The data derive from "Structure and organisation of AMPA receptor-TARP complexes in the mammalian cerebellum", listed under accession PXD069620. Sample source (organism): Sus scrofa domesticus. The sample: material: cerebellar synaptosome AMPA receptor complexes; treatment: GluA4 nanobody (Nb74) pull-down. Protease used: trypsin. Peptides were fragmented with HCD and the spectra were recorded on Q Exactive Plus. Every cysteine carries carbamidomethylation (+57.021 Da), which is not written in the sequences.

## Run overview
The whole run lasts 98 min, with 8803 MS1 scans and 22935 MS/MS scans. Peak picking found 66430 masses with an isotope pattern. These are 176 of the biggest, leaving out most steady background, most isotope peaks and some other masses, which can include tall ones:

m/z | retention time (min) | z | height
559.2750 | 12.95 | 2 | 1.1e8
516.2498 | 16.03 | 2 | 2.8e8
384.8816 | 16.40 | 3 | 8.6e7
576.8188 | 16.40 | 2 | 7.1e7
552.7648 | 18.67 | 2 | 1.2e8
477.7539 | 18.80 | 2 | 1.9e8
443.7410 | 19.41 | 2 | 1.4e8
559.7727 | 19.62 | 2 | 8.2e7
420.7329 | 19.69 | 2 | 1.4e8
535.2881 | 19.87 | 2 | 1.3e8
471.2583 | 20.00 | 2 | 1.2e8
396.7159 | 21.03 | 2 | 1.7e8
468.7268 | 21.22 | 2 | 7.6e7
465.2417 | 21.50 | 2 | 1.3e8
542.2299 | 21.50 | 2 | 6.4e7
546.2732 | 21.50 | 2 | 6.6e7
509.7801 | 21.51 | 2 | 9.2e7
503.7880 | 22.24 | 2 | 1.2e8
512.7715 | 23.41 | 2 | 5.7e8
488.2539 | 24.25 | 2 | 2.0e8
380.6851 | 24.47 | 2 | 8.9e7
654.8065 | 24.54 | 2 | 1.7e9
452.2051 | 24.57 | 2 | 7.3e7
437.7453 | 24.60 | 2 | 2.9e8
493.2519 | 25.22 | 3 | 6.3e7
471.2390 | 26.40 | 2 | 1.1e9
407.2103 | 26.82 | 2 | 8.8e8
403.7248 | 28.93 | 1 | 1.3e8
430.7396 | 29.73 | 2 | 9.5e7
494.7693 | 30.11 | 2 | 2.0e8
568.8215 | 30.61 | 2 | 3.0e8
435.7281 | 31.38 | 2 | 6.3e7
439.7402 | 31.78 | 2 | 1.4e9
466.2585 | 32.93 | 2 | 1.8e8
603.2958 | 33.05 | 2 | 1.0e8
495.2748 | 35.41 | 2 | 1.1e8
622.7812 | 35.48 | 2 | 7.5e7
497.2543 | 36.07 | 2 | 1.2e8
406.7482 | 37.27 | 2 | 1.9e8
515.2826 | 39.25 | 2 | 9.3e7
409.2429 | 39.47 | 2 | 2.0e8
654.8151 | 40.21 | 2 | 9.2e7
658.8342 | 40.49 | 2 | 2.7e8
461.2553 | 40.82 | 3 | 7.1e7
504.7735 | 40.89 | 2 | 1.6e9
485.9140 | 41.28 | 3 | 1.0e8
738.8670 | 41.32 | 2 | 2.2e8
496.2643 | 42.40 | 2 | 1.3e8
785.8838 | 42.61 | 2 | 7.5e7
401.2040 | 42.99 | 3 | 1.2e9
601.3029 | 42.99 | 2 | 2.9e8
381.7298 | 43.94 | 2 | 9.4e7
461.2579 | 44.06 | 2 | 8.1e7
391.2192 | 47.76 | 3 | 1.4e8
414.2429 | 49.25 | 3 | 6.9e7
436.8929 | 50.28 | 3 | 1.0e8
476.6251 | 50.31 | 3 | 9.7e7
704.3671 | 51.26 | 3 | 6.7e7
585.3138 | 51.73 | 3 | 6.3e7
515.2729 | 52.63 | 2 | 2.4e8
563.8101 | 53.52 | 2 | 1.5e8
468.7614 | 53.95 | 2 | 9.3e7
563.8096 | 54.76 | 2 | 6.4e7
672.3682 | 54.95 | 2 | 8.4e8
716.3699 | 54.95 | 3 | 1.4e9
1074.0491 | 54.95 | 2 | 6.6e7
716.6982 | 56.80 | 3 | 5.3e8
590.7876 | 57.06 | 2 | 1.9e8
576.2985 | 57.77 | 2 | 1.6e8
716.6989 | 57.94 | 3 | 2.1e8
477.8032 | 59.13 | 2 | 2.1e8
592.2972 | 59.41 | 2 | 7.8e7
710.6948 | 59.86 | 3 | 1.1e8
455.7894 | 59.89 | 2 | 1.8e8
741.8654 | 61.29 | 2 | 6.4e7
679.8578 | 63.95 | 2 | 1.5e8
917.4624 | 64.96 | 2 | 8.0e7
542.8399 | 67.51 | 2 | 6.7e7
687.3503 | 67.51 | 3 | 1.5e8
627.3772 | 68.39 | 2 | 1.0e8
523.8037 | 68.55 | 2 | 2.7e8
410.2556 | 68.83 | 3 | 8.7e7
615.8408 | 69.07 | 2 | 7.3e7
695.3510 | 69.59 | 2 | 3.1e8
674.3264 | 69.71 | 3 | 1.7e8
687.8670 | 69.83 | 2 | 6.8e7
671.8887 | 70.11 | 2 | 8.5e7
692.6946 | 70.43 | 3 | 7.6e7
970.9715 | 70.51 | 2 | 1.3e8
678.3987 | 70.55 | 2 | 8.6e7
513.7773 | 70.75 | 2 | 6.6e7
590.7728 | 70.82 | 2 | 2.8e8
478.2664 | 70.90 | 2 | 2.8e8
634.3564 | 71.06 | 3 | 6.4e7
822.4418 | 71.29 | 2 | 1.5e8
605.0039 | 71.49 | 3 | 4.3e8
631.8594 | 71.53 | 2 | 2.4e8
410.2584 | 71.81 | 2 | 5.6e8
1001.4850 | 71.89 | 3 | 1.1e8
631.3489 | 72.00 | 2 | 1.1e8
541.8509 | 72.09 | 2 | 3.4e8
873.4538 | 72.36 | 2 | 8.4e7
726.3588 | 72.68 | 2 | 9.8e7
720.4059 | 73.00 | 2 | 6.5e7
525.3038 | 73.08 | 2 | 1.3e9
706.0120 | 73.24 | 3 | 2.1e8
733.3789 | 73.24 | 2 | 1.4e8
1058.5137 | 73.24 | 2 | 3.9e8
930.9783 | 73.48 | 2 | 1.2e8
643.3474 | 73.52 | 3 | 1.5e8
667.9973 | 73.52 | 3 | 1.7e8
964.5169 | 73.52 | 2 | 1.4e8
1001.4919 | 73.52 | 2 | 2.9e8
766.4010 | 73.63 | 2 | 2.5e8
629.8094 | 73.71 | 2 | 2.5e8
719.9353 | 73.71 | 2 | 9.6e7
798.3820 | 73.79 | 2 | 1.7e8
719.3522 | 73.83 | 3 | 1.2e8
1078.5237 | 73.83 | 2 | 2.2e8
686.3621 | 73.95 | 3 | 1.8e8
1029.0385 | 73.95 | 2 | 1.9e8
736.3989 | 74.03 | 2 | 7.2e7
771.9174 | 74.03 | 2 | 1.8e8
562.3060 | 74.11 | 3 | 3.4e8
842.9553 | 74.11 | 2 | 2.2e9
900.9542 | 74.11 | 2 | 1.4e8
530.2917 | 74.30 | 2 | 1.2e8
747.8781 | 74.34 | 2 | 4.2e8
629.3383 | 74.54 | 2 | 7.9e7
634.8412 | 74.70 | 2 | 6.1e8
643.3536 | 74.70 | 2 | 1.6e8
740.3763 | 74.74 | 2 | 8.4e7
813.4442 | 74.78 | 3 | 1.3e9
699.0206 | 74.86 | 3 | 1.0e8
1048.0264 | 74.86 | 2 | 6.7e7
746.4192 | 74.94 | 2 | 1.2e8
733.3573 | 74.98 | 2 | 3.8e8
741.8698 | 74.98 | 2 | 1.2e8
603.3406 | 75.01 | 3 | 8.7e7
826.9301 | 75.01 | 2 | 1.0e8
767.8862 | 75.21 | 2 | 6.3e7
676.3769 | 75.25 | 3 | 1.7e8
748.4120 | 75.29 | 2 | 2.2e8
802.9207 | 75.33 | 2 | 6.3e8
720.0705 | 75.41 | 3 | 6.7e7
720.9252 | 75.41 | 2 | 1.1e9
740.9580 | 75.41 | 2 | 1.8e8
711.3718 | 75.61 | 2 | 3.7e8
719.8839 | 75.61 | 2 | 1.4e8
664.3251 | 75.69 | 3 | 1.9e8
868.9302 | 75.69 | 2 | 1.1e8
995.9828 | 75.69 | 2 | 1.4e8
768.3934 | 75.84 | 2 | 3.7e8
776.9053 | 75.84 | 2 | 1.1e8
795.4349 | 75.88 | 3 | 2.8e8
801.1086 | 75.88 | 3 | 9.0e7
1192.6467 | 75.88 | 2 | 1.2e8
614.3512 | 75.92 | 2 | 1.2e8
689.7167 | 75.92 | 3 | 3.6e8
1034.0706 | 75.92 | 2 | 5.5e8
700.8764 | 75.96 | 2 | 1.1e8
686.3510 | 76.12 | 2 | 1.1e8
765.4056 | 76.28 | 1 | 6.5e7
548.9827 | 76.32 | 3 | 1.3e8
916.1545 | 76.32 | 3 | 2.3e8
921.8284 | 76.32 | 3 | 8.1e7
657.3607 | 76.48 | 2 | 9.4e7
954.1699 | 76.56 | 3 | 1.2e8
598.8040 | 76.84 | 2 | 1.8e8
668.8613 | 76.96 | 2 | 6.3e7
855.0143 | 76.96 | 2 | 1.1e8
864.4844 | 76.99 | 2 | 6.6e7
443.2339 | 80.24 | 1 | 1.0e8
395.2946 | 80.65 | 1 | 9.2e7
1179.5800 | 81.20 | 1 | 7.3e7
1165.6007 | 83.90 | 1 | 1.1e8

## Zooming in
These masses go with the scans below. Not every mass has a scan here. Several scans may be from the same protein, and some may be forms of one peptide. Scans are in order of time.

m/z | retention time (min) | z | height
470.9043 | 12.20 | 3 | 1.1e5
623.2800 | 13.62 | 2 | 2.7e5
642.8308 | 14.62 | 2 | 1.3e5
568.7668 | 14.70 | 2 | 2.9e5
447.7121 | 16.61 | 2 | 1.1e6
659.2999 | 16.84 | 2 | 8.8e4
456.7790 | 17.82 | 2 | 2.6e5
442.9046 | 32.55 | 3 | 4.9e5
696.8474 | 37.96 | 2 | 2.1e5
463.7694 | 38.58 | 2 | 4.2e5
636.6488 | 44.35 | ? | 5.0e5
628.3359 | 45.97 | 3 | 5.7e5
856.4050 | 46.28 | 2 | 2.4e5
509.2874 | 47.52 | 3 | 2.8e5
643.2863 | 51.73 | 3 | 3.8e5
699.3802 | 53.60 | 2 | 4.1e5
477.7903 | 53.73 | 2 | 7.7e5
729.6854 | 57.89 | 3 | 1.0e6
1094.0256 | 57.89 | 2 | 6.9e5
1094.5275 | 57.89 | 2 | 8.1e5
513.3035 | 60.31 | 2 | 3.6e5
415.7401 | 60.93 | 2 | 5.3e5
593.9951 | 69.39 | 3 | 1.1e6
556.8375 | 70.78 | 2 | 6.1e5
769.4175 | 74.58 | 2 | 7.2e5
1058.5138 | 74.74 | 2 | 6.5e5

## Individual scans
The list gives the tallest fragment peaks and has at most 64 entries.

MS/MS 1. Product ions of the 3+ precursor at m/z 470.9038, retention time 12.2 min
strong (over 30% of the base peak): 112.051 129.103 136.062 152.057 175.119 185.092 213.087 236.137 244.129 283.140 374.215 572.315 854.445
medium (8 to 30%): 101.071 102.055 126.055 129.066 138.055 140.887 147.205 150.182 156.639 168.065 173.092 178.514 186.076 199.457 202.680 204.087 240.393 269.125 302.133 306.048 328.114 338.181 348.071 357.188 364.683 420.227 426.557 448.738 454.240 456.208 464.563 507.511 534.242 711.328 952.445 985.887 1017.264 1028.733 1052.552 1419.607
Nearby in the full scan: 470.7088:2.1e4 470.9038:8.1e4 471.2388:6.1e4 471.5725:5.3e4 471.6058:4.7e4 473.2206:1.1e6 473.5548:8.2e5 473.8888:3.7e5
Rank 1: DPDKTPGQTPAQR
Certainty: 0.99
Protein: Brain enriched myelin associated protein 1 (A0A4X1UN59)
Assignments: 101.07 [imm Q], 175.12 [y1], 185.09 [a2], 213.09 [b2], 236.14 [y4 2+], 283.14 [int. PGQ], 328.11 [b3], 357.19 [y3-NH3], 374.22 [y3], 454.24 [y4-NH3], 456.21 [b4], 572.32 [y5], 711.33 [b7], 854.45 [y8]

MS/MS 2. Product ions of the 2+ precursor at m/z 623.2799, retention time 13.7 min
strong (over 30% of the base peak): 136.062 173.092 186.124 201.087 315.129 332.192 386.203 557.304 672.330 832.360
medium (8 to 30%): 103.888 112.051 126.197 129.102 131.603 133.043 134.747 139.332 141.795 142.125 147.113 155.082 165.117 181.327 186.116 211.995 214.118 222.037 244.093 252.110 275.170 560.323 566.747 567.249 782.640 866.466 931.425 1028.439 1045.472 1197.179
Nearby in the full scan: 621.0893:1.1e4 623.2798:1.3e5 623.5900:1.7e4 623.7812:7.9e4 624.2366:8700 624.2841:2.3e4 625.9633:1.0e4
Rank 1: AENVCDGPAGQK
Certainty: 0.99
Protein: Brain enriched myelin associated protein 1 (A0A4X1UN59)
Assignments: 129.10 [y1-H2O], 133.04 [imm C(cam)], 147.11 [y1], 155.08 [int. GP], 173.09 [a2], 186.12 [int. NV-CO], 201.09 [b2], 214.12 [int. NV], 244.09 [int. EN], 275.17 [y2], 315.13 [b3], 332.19 [y3], 386.20 [y4-NH3], 557.30 [y6], 672.33 [y7], 832.36 [y8], 931.43 [y9], 1028.44 [y10-NH3], 1045.47 [y10]

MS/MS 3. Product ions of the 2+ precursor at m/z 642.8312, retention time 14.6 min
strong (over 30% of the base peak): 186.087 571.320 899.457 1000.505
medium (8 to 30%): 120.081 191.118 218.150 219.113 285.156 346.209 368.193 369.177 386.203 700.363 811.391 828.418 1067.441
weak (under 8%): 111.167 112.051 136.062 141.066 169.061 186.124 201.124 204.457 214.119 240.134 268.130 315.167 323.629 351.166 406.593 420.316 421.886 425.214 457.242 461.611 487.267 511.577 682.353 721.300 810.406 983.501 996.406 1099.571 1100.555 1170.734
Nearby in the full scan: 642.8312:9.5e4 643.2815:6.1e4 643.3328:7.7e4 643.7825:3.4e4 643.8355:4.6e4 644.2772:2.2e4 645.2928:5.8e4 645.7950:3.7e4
Rank 1: ANVTAQEPQGAAK
Certainty: 0.99
Protein: Brain enriched myelin associated protein 1 (A0A4X1UN59)
Assignments: 169.06 [b2-NH3], 186.09 [b2], 186.12 [int. NV-CO], 201.12 [y2-NH3], 214.12 [int. NV], 218.15 [y2], 268.13 [b3-NH3], 285.16 [b3], 315.17 [int. NVT], 346.21 [y4], 368.19 [b4-H2O], 369.18 [b4-NH3], 386.20 [b4], 425.21 [int. PQGAA], 457.24 [b5], 571.32 [y6], 682.35 [y7-H2O], 700.36 [y7], 810.41 [y8-H2O], 811.39 [b8], 828.42 [y8], 899.46 [y9], 1000.51 [y10], 1099.57 [y11]

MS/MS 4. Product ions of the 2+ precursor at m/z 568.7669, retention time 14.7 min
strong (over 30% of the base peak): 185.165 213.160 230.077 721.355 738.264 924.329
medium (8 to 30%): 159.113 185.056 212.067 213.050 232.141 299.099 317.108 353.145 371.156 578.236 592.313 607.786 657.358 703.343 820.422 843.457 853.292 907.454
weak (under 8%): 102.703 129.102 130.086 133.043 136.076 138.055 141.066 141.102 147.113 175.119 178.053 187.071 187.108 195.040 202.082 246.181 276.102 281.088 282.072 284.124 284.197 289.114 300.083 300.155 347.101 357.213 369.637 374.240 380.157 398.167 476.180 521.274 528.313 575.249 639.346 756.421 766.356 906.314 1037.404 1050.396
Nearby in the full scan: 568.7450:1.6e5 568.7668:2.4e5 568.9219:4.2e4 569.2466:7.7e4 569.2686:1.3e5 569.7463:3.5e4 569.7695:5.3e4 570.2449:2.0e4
Rank 1: DNSVEAM[Oxidation]QVK
Certainty: 0.99
Protein: Leucine-rich PPR motif-containing protein, mitochondrial (LRPPRC, A0A8D1Z031)
Assignments: 129.10 [y1-H2O], 130.09 [y1-NH3], 147.11 [y1], 202.08 [a2], 212.07 [b2-H2O], 213.05 [b2-NH3], 230.08 [b2], 246.18 [y2], 289.11 [a3], 299.10 [b3-H2O], 300.08 [b3-NH3], 300.16 [int. VEA], 317.11 [b3], 357.21 [y3-NH3], 374.24 [y3], 398.17 [b4-H2O], 476.18 [int. EAM[Oxidation]Q], 521.27 [y4], 528.31 [y5-CH4SO], 592.31 [y5], 657.36 [y6-CH4SO], 703.34 [y6-H2O], 721.36 [y6], 756.42 [y7-CH4SO], 820.42 [y7], 843.46 [y8-CH4SO], 907.45 [y8]

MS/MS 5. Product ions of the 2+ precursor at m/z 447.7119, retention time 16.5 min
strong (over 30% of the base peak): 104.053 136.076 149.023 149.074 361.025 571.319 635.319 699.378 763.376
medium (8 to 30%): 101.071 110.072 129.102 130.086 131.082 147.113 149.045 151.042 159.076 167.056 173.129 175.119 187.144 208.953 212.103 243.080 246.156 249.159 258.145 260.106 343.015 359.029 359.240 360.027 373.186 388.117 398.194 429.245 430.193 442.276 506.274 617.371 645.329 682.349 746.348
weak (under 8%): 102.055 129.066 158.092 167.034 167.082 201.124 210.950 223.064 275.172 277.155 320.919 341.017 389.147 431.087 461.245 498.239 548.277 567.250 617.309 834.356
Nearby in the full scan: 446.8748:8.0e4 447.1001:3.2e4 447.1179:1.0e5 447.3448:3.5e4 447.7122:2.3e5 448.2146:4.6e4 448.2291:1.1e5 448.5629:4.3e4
Rank 1: MQEM[Oxidation]IAR
Certainty: 0.99
Protein: Septin (A0A8D1AV54)
Assignments: 101.07 [imm Q], 102.06 [imm E], 104.05 [imm M], 158.09 [y1-NH3], 175.12 [y1], 243.08 [b2-NH3], 246.16 [y2], 260.11 [b2], 359.24 [y3], 373.19 [y6-H2O 2+], 389.15 [b3], 442.28 [y4-CH4SO], 506.27 [y4], 571.32 [y5-CH4SO], 617.31 [y5-H2O], 635.32 [y5], 699.38 [y6-CH4SO], 746.35 [y6-NH3], 763.38 [y6]

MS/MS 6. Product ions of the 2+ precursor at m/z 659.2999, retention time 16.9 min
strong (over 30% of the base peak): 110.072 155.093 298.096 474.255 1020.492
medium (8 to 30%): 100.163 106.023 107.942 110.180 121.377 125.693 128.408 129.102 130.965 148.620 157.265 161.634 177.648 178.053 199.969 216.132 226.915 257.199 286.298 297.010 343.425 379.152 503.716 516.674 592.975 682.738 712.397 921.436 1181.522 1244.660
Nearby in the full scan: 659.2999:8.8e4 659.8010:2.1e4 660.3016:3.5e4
Rank 1: HCVTMNTPTEK
Certainty: 0.75
Protein: Leucine-rich PPR motif-containing protein, mitochondrial (LRPPRC, A0A8D1Z031), if the peptide is right
Assignments: 110.07 [imm H], 129.10 [y1-H2O], 298.10 [b2], 379.15 [b3-H2O], 474.26 [y4], 921.44 [y8], 1020.49 [y9]

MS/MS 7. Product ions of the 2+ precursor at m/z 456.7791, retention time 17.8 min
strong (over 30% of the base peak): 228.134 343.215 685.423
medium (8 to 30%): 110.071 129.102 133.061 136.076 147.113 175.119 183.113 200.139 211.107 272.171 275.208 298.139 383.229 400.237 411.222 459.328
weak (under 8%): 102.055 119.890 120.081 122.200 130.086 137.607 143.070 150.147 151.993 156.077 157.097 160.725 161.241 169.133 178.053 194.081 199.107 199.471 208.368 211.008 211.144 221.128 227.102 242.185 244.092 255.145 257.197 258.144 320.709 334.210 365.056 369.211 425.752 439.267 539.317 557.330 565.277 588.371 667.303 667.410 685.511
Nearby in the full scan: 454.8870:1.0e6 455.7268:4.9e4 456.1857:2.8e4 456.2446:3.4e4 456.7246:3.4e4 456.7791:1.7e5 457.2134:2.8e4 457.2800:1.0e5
Rank 1: LNPEAIKK
Certainty: 0.95
Protein: ATP-citrate synthase (ACLY, A0A0B8RW53)
Assignments: 102.06 [imm E], 129.10 [y1-H2O], 130.09 [y1-NH3], 147.11 [y1], 199.11 [int. PE-CO], 200.14 [a2], 211.11 [b2-NH3], 227.10 [int. PE], 228.13 [b2], 242.19 [int. IK], 257.20 [y2-H2O], 275.21 [y2], 298.14 [int. PEA], 334.21 [y6-H2O 2+], 343.22 [y6 2+], 400.24 [y7 2+], 411.22 [int. PEAI], 459.33 [y4], 539.32 [int. PEAIK], 588.37 [y5], 667.41 [y6-H2O], 685.42 [y6]

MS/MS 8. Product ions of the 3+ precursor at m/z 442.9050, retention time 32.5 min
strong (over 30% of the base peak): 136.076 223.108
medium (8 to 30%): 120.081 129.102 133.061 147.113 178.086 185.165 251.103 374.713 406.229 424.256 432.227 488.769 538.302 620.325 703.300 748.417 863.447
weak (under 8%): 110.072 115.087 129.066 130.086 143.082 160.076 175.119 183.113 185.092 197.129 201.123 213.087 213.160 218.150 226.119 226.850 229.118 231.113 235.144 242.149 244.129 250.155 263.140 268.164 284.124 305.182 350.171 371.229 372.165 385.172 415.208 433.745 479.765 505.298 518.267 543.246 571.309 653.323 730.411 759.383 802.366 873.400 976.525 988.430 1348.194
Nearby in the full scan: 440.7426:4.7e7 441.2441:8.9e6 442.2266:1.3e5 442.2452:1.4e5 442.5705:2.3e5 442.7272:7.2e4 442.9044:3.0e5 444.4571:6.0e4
Rank 1: SYVLDKDVTSAK picked at isotope +1
Certainty: 0.99
Protein: Leucine-rich PPR motif-containing protein, mitochondrial (LRPPRC, A0A8D1Z031)
Assignments: 129.10 [y1-H2O], 130.09 [y1-NH3], 136.08 [imm Y], 147.11 [y1], 185.17 [int. VL-CO], 201.12 [y2-NH3], 213.16 [int. VL], 218.15 [y2], 223.11 [a2], 229.12 [int. LD], 235.14 [int. YV-CO], 244.13 [int. DK], 251.10 [b2], 263.14 [int. YV], 305.18 [y3], 350.17 [b3], 374.71 [y7 2+], 406.23 [y4], 432.23 [y8 2+], 479.77 [y9-H2O 2+], 488.77 [y9 2+], 505.30 [y5], 538.30 [y10 2+], 620.33 [y6], 730.41 [y7-H2O], 748.42 [y7], 863.45 [y8], 976.53 [y9]

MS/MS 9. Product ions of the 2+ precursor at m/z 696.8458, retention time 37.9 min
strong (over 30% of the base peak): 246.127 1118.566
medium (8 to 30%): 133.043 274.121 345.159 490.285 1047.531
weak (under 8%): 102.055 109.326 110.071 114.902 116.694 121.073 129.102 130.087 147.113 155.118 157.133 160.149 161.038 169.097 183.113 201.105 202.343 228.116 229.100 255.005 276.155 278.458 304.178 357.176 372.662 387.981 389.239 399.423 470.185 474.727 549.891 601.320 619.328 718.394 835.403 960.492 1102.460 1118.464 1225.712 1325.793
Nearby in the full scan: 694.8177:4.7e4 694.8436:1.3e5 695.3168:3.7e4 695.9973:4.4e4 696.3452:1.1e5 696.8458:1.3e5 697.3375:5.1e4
Rank 1: CIASNQVETLEK picked at isotope +1
Certainty: 0.99
Protein: Leucine-rich PPR motif-containing protein, mitochondrial (LRPPRC, A0A8D1Z031)
Assignments: 102.06 [imm E], 129.10 [y1-H2O], 130.09 [y1-NH3], 133.04 [a1], 147.11 [y1], 246.13 [a2], 274.12 [b2], 276.16 [y2], 345.16 [b3], 357.18 [int. QVE], 389.24 [y3], 490.29 [y4], 601.32 [y5-H2O], 619.33 [y5], 718.39 [y6], 960.49 [y8], 1047.53 [y9], 1118.57 [y10]

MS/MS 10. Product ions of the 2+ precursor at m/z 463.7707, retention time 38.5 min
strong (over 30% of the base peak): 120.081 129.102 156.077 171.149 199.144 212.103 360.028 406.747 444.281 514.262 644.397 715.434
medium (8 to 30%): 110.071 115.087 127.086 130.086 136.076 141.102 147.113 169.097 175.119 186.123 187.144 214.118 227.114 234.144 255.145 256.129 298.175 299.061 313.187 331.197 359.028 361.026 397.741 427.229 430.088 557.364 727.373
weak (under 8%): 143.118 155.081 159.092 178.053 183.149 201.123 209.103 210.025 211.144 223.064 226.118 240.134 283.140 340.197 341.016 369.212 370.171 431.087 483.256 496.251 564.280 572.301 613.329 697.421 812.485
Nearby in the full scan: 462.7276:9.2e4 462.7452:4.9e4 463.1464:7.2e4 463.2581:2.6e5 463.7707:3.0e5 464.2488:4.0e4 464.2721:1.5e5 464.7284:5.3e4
Rank 1: GGPASLPLSK
Certainty: 0.99
Protein: Brain enriched myelin associated protein 1 (A0A4X1UN59)
Assignments: 129.10 [y1-H2O], 130.09 [y1-NH3], 147.11 [y1], 212.10 [b3], 226.12 [int. GPA], 234.14 [y2], 255.15 [a4], 256.13 [int. PAS], 283.14 [b4], 298.18 [int. SLP], 369.21 [int. PASL], 370.17 [b5], 397.74 [y8-H2O 2+], 406.75 [y8 2+], 444.28 [y4], 483.26 [b6], 557.36 [y5], 644.40 [y6], 697.42 [y7-H2O], 715.43 [y7], 812.49 [y8]

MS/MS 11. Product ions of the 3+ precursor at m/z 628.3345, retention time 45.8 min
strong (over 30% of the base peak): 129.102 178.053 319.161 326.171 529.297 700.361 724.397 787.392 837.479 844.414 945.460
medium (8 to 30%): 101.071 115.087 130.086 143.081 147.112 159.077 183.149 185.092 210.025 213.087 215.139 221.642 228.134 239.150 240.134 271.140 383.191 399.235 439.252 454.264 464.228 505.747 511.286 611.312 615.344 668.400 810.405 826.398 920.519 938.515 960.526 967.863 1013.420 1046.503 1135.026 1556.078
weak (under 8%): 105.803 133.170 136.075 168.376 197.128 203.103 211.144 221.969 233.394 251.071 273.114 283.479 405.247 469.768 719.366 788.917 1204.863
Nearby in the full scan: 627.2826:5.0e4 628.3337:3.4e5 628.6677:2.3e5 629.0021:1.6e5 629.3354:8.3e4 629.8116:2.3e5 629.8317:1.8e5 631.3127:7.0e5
Rank 1: AAQKPDILTTGSGNPIGDK
Certainty: 0.99
Protein: Catalase (CAT, O62839)
Assignments: 101.07 [imm Q], 115.09 [a2], 129.10 [y1-H2O], 130.09 [y1-NH3], 143.08 [b2], 147.11 [y1], 159.08 [int. TG], 183.15 [int. PI-CO], 185.09 [int. PD-CO], 197.13 [int. LT-H2O], 203.10 [int. TT], 211.14 [int. PI], 213.09 [int. PD], 215.14 [int. LT], 240.13 [b5-NH3 2+], 271.14 [b3], 319.16 [y3], 326.17 [int. PDI], 383.19 [int. PIGD], 399.24 [b4], 439.25 [int. PDIL], 454.26 [int. KPDI], 464.23 [y10-H2O 2+], 469.77 [b9 2+], 511.29 [y5-H2O], 529.30 [y5], 611.31 [b6], 700.36 [y7], 724.40 [b7], 787.39 [y8], 826.40 [y9-H2O], 837.48 [b8], 844.41 [y9], 920.52 [b9-H2O], 945.46 [y10], 1046.50 [y11]

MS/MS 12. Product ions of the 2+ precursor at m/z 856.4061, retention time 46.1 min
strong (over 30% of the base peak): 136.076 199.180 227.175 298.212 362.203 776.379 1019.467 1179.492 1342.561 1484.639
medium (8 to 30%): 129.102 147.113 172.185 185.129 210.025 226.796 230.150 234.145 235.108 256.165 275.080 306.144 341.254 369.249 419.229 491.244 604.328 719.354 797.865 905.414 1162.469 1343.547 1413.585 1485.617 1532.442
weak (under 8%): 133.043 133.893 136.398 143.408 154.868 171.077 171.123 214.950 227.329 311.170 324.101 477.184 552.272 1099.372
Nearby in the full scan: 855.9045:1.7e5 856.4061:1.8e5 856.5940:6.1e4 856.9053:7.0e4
Rank 1: LIAAYCNEGDIEGASK picked at isotope +1
Certainty: 0.99
Protein: Leucine-rich PPR motif-containing protein, mitochondrial (LRPPRC, A0A8D1Z031)
Assignments: 129.10 [y1-H2O], 133.04 [imm C(cam)], 136.08 [imm Y], 147.11 [y1], 185.13 [int. IA], 199.18 [a2], 227.18 [b2], 234.15 [y2], 235.11 [int. AY], 256.17 [int. IAA], 275.08 [int. CN], 298.21 [b3], 306.14 [int. AAY], 324.10 [int. YC], 341.25 [a4], 362.20 [y4], 369.25 [b4], 419.23 [int. IAAY], 491.24 [y5], 604.33 [y6], 719.35 [y7], 776.38 [y8], 905.41 [y9], 1019.47 [y10], 1162.47 [y11-NH3], 1179.49 [y11], 1342.56 [y12], 1413.59 [y13], 1484.64 [y14]

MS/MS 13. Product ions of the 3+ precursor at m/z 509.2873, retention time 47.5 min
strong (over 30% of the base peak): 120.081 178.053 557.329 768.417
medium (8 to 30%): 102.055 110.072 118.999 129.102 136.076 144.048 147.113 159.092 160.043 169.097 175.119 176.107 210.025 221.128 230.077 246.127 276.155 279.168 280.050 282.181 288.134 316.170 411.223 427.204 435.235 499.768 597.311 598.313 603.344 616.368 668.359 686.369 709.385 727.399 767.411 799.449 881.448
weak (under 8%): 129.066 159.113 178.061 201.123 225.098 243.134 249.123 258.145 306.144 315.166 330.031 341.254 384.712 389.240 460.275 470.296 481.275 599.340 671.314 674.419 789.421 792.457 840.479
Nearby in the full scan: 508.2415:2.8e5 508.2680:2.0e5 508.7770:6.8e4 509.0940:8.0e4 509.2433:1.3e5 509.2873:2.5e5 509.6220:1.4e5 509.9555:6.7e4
Rank 1: KVIEEQLEPALEK
Certainty: 0.99
Protein: Leucine-rich PPR motif-containing protein, mitochondrial (LRPPRC, A0A8D1Z031)
Assignments: 102.06 [imm E], 129.10 [y1-H2O], 147.11 [y1], 258.15 [y2-H2O], 276.16 [y2], 279.17 [y5 2+], 282.18 [int. PAL], 341.25 [b3], 389.24 [y3], 411.22 [int. LEPA], 460.28 [y4], 470.30 [b4], 557.33 [y5], 599.34 [b5], 668.36 [y6-H2O], 686.37 [y6], 709.39 [b6-H2O], 727.40 [b6], 799.45 [y7], 840.48 [b7]

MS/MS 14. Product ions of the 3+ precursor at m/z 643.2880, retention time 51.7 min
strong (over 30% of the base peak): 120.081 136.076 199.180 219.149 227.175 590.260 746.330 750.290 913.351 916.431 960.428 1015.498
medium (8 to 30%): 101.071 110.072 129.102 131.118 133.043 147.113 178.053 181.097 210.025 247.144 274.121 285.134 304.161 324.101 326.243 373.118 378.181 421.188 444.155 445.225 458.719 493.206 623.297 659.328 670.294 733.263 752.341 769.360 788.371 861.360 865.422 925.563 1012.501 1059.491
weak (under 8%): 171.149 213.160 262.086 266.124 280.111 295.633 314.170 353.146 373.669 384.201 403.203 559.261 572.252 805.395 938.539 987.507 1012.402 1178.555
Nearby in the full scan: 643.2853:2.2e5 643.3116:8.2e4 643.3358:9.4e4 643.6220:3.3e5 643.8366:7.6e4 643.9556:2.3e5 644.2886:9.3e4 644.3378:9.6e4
Rank 1: FVFHQEQVYCPDCAK
Certainty: 0.99
Protein: Four and a half LIM domains protein 1 (F6PXR6)
Assignments: 101.07 [imm Q], 110.07 [imm H], 120.08 [imm F], 129.10 [y1-H2O], 133.04 [imm C(cam)], 136.08 [imm Y], 147.11 [y1], 219.15 [a2], 247.14 [b2], 266.12 [int. HQ], 285.13 [int. FH], 295.63 [y5 2+], 324.10 [int. YC], 373.12 [int. CPD], 378.18 [y3], 384.20 [int. VFH], 444.16 [int. PDCA], 458.72 [b7 2+], 493.21 [y4], 572.25 [y5-H2O], 590.26 [y5], 659.33 [b5], 733.26 [y6-NH3], 750.29 [y6], 788.37 [b6], 913.35 [y7], 916.43 [b7], 987.51 [a8], 1015.50 [b8], 1178.56 [b9]

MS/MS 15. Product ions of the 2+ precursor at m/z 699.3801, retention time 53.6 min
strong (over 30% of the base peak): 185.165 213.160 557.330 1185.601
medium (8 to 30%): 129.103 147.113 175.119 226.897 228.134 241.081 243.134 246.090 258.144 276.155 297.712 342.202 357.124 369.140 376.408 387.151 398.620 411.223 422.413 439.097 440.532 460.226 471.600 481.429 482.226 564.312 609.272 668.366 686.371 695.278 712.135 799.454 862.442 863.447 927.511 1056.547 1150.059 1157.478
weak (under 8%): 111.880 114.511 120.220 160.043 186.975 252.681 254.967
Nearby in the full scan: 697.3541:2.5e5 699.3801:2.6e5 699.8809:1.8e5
Compared with scan 13, the neutral mass is about 128.09 Da lighter. Recurring here: scan 13's y1, y2, y5, y6 and y7. Moved by the same mass: that scan's b3 to 213.16 (b2 here), b4 to 342.20 (b3 here).
Rank 1: VIEEQLEPALEK
Certainty: 0.99
Protein: Leucine-rich PPR motif-containing protein, mitochondrial (LRPPRC, A0A8D1Z031)
Assignments: 129.10 [y1-H2O], 147.11 [y1], 185.17 [a2], 213.16 [b2], 243.13 [int. IE], 258.14 [y2-H2O], 276.16 [y2], 342.20 [b3], 369.14 [int. EEQ-H2O], 387.15 [int. EEQ], 411.22 [int. LEPA], 557.33 [y5], 668.37 [y6-H2O], 686.37 [y6], 799.45 [y7], 927.51 [y8], 1056.55 [y9], 1185.60 [y10]

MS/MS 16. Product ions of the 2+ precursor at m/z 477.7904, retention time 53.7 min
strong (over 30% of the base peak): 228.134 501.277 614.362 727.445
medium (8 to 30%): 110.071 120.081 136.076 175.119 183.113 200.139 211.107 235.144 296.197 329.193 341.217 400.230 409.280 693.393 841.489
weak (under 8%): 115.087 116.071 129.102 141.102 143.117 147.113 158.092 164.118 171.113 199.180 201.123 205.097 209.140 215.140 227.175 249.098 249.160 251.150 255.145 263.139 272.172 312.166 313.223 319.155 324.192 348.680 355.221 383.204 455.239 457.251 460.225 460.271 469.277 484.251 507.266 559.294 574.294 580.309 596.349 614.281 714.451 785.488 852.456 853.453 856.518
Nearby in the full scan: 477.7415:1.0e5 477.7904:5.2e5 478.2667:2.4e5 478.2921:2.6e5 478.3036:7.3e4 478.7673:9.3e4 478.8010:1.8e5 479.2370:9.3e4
Rank 1: LNILTAGPR
Certainty: 0.99
Protein: Catalase (CAT, O62839)
Assignments: 158.09 [y1-NH3], 175.12 [y1], 199.18 [int. IL-CO], 200.14 [a2], 211.11 [b2-NH3], 215.14 [int. LT], 227.18 [int. IL], 228.13 [b2], 255.15 [y2-NH3], 272.17 [y2], 312.17 [y3-NH3], 313.22 [a3], 324.19 [b3-NH3], 329.19 [y3], 341.22 [b3], 355.22 [y7-H2O 2+], 383.20 [y4-NH3], 400.23 [y4], 469.28 [precursor-NH3 2+], 484.25 [y5-NH3], 501.28 [y5], 596.35 [y6-H2O], 614.36 [y6], 727.45 [y7], 841.49 [y8]

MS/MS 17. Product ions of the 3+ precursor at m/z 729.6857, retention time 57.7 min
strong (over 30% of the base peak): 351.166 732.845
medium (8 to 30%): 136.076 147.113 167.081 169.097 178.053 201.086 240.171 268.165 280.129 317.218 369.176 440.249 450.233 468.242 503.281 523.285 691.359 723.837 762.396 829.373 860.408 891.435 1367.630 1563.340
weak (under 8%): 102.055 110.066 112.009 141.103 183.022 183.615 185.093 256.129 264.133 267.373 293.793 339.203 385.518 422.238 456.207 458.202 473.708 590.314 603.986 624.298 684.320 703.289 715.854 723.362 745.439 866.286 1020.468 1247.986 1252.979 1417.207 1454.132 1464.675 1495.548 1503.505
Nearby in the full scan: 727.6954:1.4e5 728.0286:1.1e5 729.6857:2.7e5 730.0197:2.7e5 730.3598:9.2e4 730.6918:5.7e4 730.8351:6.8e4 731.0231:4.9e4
Rank 1: EAPAVPSAPPSYEEATSGEGLK
Certainty: 0.99
Protein: Protein lifeguard 2 (FAIM2, F1SHA9)
Assignments: 102.06 [a1], 136.08 [imm Y], 141.10 [int. AP-CO], 147.11 [y1], 167.08 [int. PS-H2O], 169.10 [int. AP], 185.09 [int. PS], 201.09 [b2], 256.13 [int. PSA], 268.17 [int. PAV], 280.13 [b3-H2O], 317.22 [y3], 339.20 [int. APAV], 351.17 [b4-H2O], 369.18 [b4], 440.25 [a5], 450.23 [b5-H2O], 468.24 [b5], 503.28 [y5], 523.29 [int. PAVPSA], 590.31 [y6], 684.32 [y13 2+], 691.36 [y7], 703.29 [int. PPSYEE], 723.36 [b8], 723.84 [y14-H2O 2+], 732.85 [y14 2+], 762.40 [y8], 860.41 [y17 2+], 891.44 [y9], 1020.47 [y10], 1367.63 [y13], 1464.68 [y14]

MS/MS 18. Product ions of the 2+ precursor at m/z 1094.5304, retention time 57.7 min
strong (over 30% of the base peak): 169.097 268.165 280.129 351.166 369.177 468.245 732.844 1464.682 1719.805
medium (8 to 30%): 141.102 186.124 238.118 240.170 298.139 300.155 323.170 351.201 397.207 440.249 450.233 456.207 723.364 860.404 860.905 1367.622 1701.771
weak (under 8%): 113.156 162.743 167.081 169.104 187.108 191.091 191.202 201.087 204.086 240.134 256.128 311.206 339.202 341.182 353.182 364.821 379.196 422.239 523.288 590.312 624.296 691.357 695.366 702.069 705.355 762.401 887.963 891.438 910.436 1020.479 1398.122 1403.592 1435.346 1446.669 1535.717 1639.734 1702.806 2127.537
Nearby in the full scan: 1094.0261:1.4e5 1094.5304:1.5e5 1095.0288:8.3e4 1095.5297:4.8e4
Rank 1: EAPAVPSAPPSYEEATSGEGLK picked at isotope +1
Certainty: 0.99
Protein: Protein lifeguard 2 (FAIM2, F1SHA9)
Assignments: 141.10 [int. AP-CO], 169.10 [int. AP], 201.09 [b2], 238.12 [int. PSA-H2O], 240.13 [int. APA], 256.13 [int. PSA], 268.17 [int. PAV], 280.13 [b3-H2O], 298.14 [b3], 300.16 [int. EGL], 339.20 [int. APAV], 341.18 [a4], 351.17 [b4-H2O], 353.18 [int. PSAP], 369.18 [b4], 440.25 [a5], 450.23 [b5-H2O], 468.25 [b5], 523.29 [int. PAVPSA], 590.31 [y6], 691.36 [y7], 695.37 [a8], 705.36 [b8-H2O], 723.36 [b8], 732.84 [y14 2+], 762.40 [y8], 860.40 [y17 2+], 860.91 [y17 2+ M+1], 891.44 [y9], 1020.48 [y10], 1367.62 [y13], 1446.67 [y14-H2O], 1464.68 [y14], 1535.72 [y15], 1719.81 [y17]

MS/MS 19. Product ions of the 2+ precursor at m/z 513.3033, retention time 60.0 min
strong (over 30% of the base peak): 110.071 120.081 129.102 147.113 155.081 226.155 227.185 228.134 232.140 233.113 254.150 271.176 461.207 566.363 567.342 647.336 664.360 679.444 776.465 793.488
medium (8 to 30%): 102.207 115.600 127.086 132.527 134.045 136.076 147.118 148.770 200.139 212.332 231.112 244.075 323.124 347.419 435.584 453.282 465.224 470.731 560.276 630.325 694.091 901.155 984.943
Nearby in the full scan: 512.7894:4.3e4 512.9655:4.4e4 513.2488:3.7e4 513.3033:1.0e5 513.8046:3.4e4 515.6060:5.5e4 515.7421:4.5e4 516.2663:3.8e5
Rank 1: KPNLILNVD
Certainty: 0.99
Protein: ATP-citrate synthase (ACLY, A0A0B8RW53)
Assignments: 134.05 [y1], 226.16 [b2], 233.11 [y2], 453.28 [b4], 566.36 [b5], 679.44 [b6], 776.47 [b7-NH3], 793.49 [b7]

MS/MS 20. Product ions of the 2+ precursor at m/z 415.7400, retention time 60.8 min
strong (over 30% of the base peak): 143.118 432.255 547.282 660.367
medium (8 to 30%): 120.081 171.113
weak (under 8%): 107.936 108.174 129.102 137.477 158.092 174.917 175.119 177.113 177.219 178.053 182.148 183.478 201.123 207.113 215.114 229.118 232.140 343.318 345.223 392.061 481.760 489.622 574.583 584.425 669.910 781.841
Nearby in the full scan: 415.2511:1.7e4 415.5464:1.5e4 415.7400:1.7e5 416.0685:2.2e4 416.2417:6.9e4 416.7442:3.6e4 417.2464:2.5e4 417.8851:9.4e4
Rank 1: LGLDSLGR
Certainty: 0.99
Protein: Formimidoyltransferase-cyclodeaminase (A0A8D1CRG6)
Assignments: 143.12 [a2], 158.09 [y1-NH3], 171.11 [b2], 175.12 [y1], 201.12 [int. SL], 215.11 [y2-NH3], 229.12 [int. LD], 232.14 [y2], 345.22 [y3], 432.26 [y4], 547.28 [y5], 660.37 [y6]

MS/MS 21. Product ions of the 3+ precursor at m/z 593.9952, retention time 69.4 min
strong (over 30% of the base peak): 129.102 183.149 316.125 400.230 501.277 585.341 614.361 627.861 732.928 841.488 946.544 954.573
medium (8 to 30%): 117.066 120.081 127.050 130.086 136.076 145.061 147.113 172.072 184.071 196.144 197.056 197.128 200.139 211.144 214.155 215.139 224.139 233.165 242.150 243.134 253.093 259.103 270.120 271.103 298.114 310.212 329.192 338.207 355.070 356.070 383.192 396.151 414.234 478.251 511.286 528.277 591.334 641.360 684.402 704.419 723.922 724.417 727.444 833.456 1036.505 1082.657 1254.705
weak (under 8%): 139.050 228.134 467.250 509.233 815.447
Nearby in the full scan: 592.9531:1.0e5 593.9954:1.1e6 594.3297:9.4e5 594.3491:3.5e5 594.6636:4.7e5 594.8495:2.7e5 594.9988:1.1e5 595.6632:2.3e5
Against scan 16, the neutral mass is about 825.40 Da heavier. Recurring here: that scan's y3, y4, y5, y6, y7 and y8.
Rank 1: GSGNPIGDKLNILTAGPR
Certainty: 0.99
Protein: Catalase (CAT, O62839)
Assignments: 117.07 [a2], 127.05 [b2-H2O], 145.06 [b2], 172.07 [int. GN], 183.15 [int. PI-CO], 184.07 [b3-H2O], 197.13 [int. LT-H2O], 200.14 [int. LN-CO], 211.14 [int. PI], 215.14 [int. LT], 228.13 [int. LN], 259.10 [int. SGN], 298.11 [b4-H2O], 316.13 [b4], 329.19 [y3], 383.19 [int. PIGD], 396.15 [b5-NH3], 400.23 [y4], 414.23 [int. IGDK], 501.28 [y5], 509.23 [b6-NH3], 511.29 [int. PIGDK], 614.36 [y6], 627.86 [y12 2+], 684.40 [y13 2+], 723.92 [y14-H2O 2+], 724.42 [y14-NH3 2+], 727.44 [y7], 732.93 [y14 2+], 841.49 [y8], 954.57 [y9], 1036.51 [b11-NH3], 1082.66 [y10], 1254.71 [y12]

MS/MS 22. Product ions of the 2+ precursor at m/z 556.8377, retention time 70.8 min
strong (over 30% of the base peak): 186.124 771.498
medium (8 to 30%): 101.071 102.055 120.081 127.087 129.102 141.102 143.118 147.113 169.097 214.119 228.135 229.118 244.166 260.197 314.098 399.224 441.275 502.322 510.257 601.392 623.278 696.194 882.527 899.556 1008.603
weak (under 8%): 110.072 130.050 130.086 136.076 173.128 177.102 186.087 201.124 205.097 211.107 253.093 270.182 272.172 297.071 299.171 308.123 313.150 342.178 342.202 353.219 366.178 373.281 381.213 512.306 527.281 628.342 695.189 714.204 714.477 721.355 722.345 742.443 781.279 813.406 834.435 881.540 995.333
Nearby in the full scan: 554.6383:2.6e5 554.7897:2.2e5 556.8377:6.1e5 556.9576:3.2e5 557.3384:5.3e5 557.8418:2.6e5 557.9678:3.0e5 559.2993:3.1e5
Rank 1: NVQGIVEILK
Certainty: 0.99
Protein: Leucine-rich PPR motif-containing protein, mitochondrial (LRPPRC, A0A8D1Z031)
Assignments: 101.07 [imm Q], 102.06 [imm E], 129.10 [y1-H2O], 130.09 [y1-NH3], 147.11 [y1], 186.09 [int. QG], 186.12 [a2], 201.12 [int. VE-CO], 211.11 [int. VE-H2O], 214.12 [b2], 228.14 [int. VQ], 229.12 [int. VE], 260.20 [y2], 270.18 [int. GIV], 299.17 [int. QGI], 342.18 [b3], 342.20 [int. IVE], 373.28 [y3], 399.22 [int. GIVE], 441.28 [y8-H2O 2+], 502.32 [y4], 601.39 [y5], 714.48 [y6], 771.50 [y7], 881.54 [y8-H2O], 882.53 [y8-NH3], 899.56 [y8]

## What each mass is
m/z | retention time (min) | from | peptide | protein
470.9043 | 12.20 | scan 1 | DPDKTPGQTPAQR | Brain enriched myelin associated protein 1 (A0A4X1UN59)
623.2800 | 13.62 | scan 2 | AENVCDGPAGQK | Brain enriched myelin associated protein 1 (A0A4X1UN59)
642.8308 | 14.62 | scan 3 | ANVTAQEPQGAAK | Brain enriched myelin associated protein 1 (A0A4X1UN59)
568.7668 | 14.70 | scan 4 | DNSVEAM[Oxidation]QVK | LRPPRC
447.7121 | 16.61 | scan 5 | MQEM[Oxidation]IAR | Septin (A0A8D1AV54)
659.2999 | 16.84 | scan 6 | HCVTMNTPTEK (uncertain) | LRPPRC, if the peptide is right
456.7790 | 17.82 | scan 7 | LNPEAIKK | ACLY
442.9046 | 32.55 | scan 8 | SYVLDKDVTSAK picked at isotope +1 | LRPPRC
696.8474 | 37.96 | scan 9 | CIASNQVETLEK picked at isotope +1 | LRPPRC
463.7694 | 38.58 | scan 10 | GGPASLPLSK | Brain enriched myelin associated protein 1 (A0A4X1UN59)
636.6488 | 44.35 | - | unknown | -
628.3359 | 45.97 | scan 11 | AAQKPDILTTGSGNPIGDK | CAT
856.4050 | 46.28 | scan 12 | LIAAYCNEGDIEGASK picked at isotope +1 | LRPPRC
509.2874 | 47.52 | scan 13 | KVIEEQLEPALEK | LRPPRC
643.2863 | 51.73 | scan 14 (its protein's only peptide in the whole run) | FVFHQEQVYCPDCAK | Four and a half LIM domains protein 1 (F6PXR6) (rests on one peptide)
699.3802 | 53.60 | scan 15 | VIEEQLEPALEK | LRPPRC
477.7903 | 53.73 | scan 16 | LNILTAGPR | CAT
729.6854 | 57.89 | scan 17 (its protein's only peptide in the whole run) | EAPAVPSAPPSYEEATSGEGLK | FAIM2 (rests on one peptide)
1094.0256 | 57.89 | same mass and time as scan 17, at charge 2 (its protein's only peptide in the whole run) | EAPAVPSAPPSYEEATSGEGLK | FAIM2 (rests on one peptide)
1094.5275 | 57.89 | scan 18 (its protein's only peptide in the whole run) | EAPAVPSAPPSYEEATSGEGLK picked at isotope +1 | FAIM2 (rests on one peptide)
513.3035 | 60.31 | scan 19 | KPNLILNVD | ACLY
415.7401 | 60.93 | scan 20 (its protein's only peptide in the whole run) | LGLDSLGR | Formimidoyltransferase-cyclodeaminase (A0A8D1CRG6) (rests on one peptide)
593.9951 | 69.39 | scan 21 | GSGNPIGDKLNILTAGPR | CAT
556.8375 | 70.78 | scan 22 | NVQGIVEILK | LRPPRC
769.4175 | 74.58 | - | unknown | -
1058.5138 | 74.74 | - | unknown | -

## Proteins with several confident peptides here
- Scans 1, 2, 3 and 10: 4 peptides of Brain enriched myelin associated protein 1 (A0A4X1UN59). These scans cover residues 152-164, 309-320, 367-379 and 395-404 of its 636 residues.
- Scans 4, 8, 9, 12, 13, 15 and 22: 7 peptides of Leucine-rich PPR motif-containing protein, mitochondrial (LRPPRC, A0A8D1Z031). These scans cover residues 204-219, 455-464, 931-942, 1081-1090, 1224-1236 and 1327-1338 of its 1422 residues. Scan 6 may belong here too.
- Scans 7 and 19: 2 peptides of ATP-citrate synthase (ACLY, A0A0B8RW53). These scans cover residues 160-167 and 1018-1026 of its 1101 residues.
- Scans 11, 16 and 21: 3 peptides of Catalase (CAT, O62839). These scans cover residues 20-47 of its 527 residues.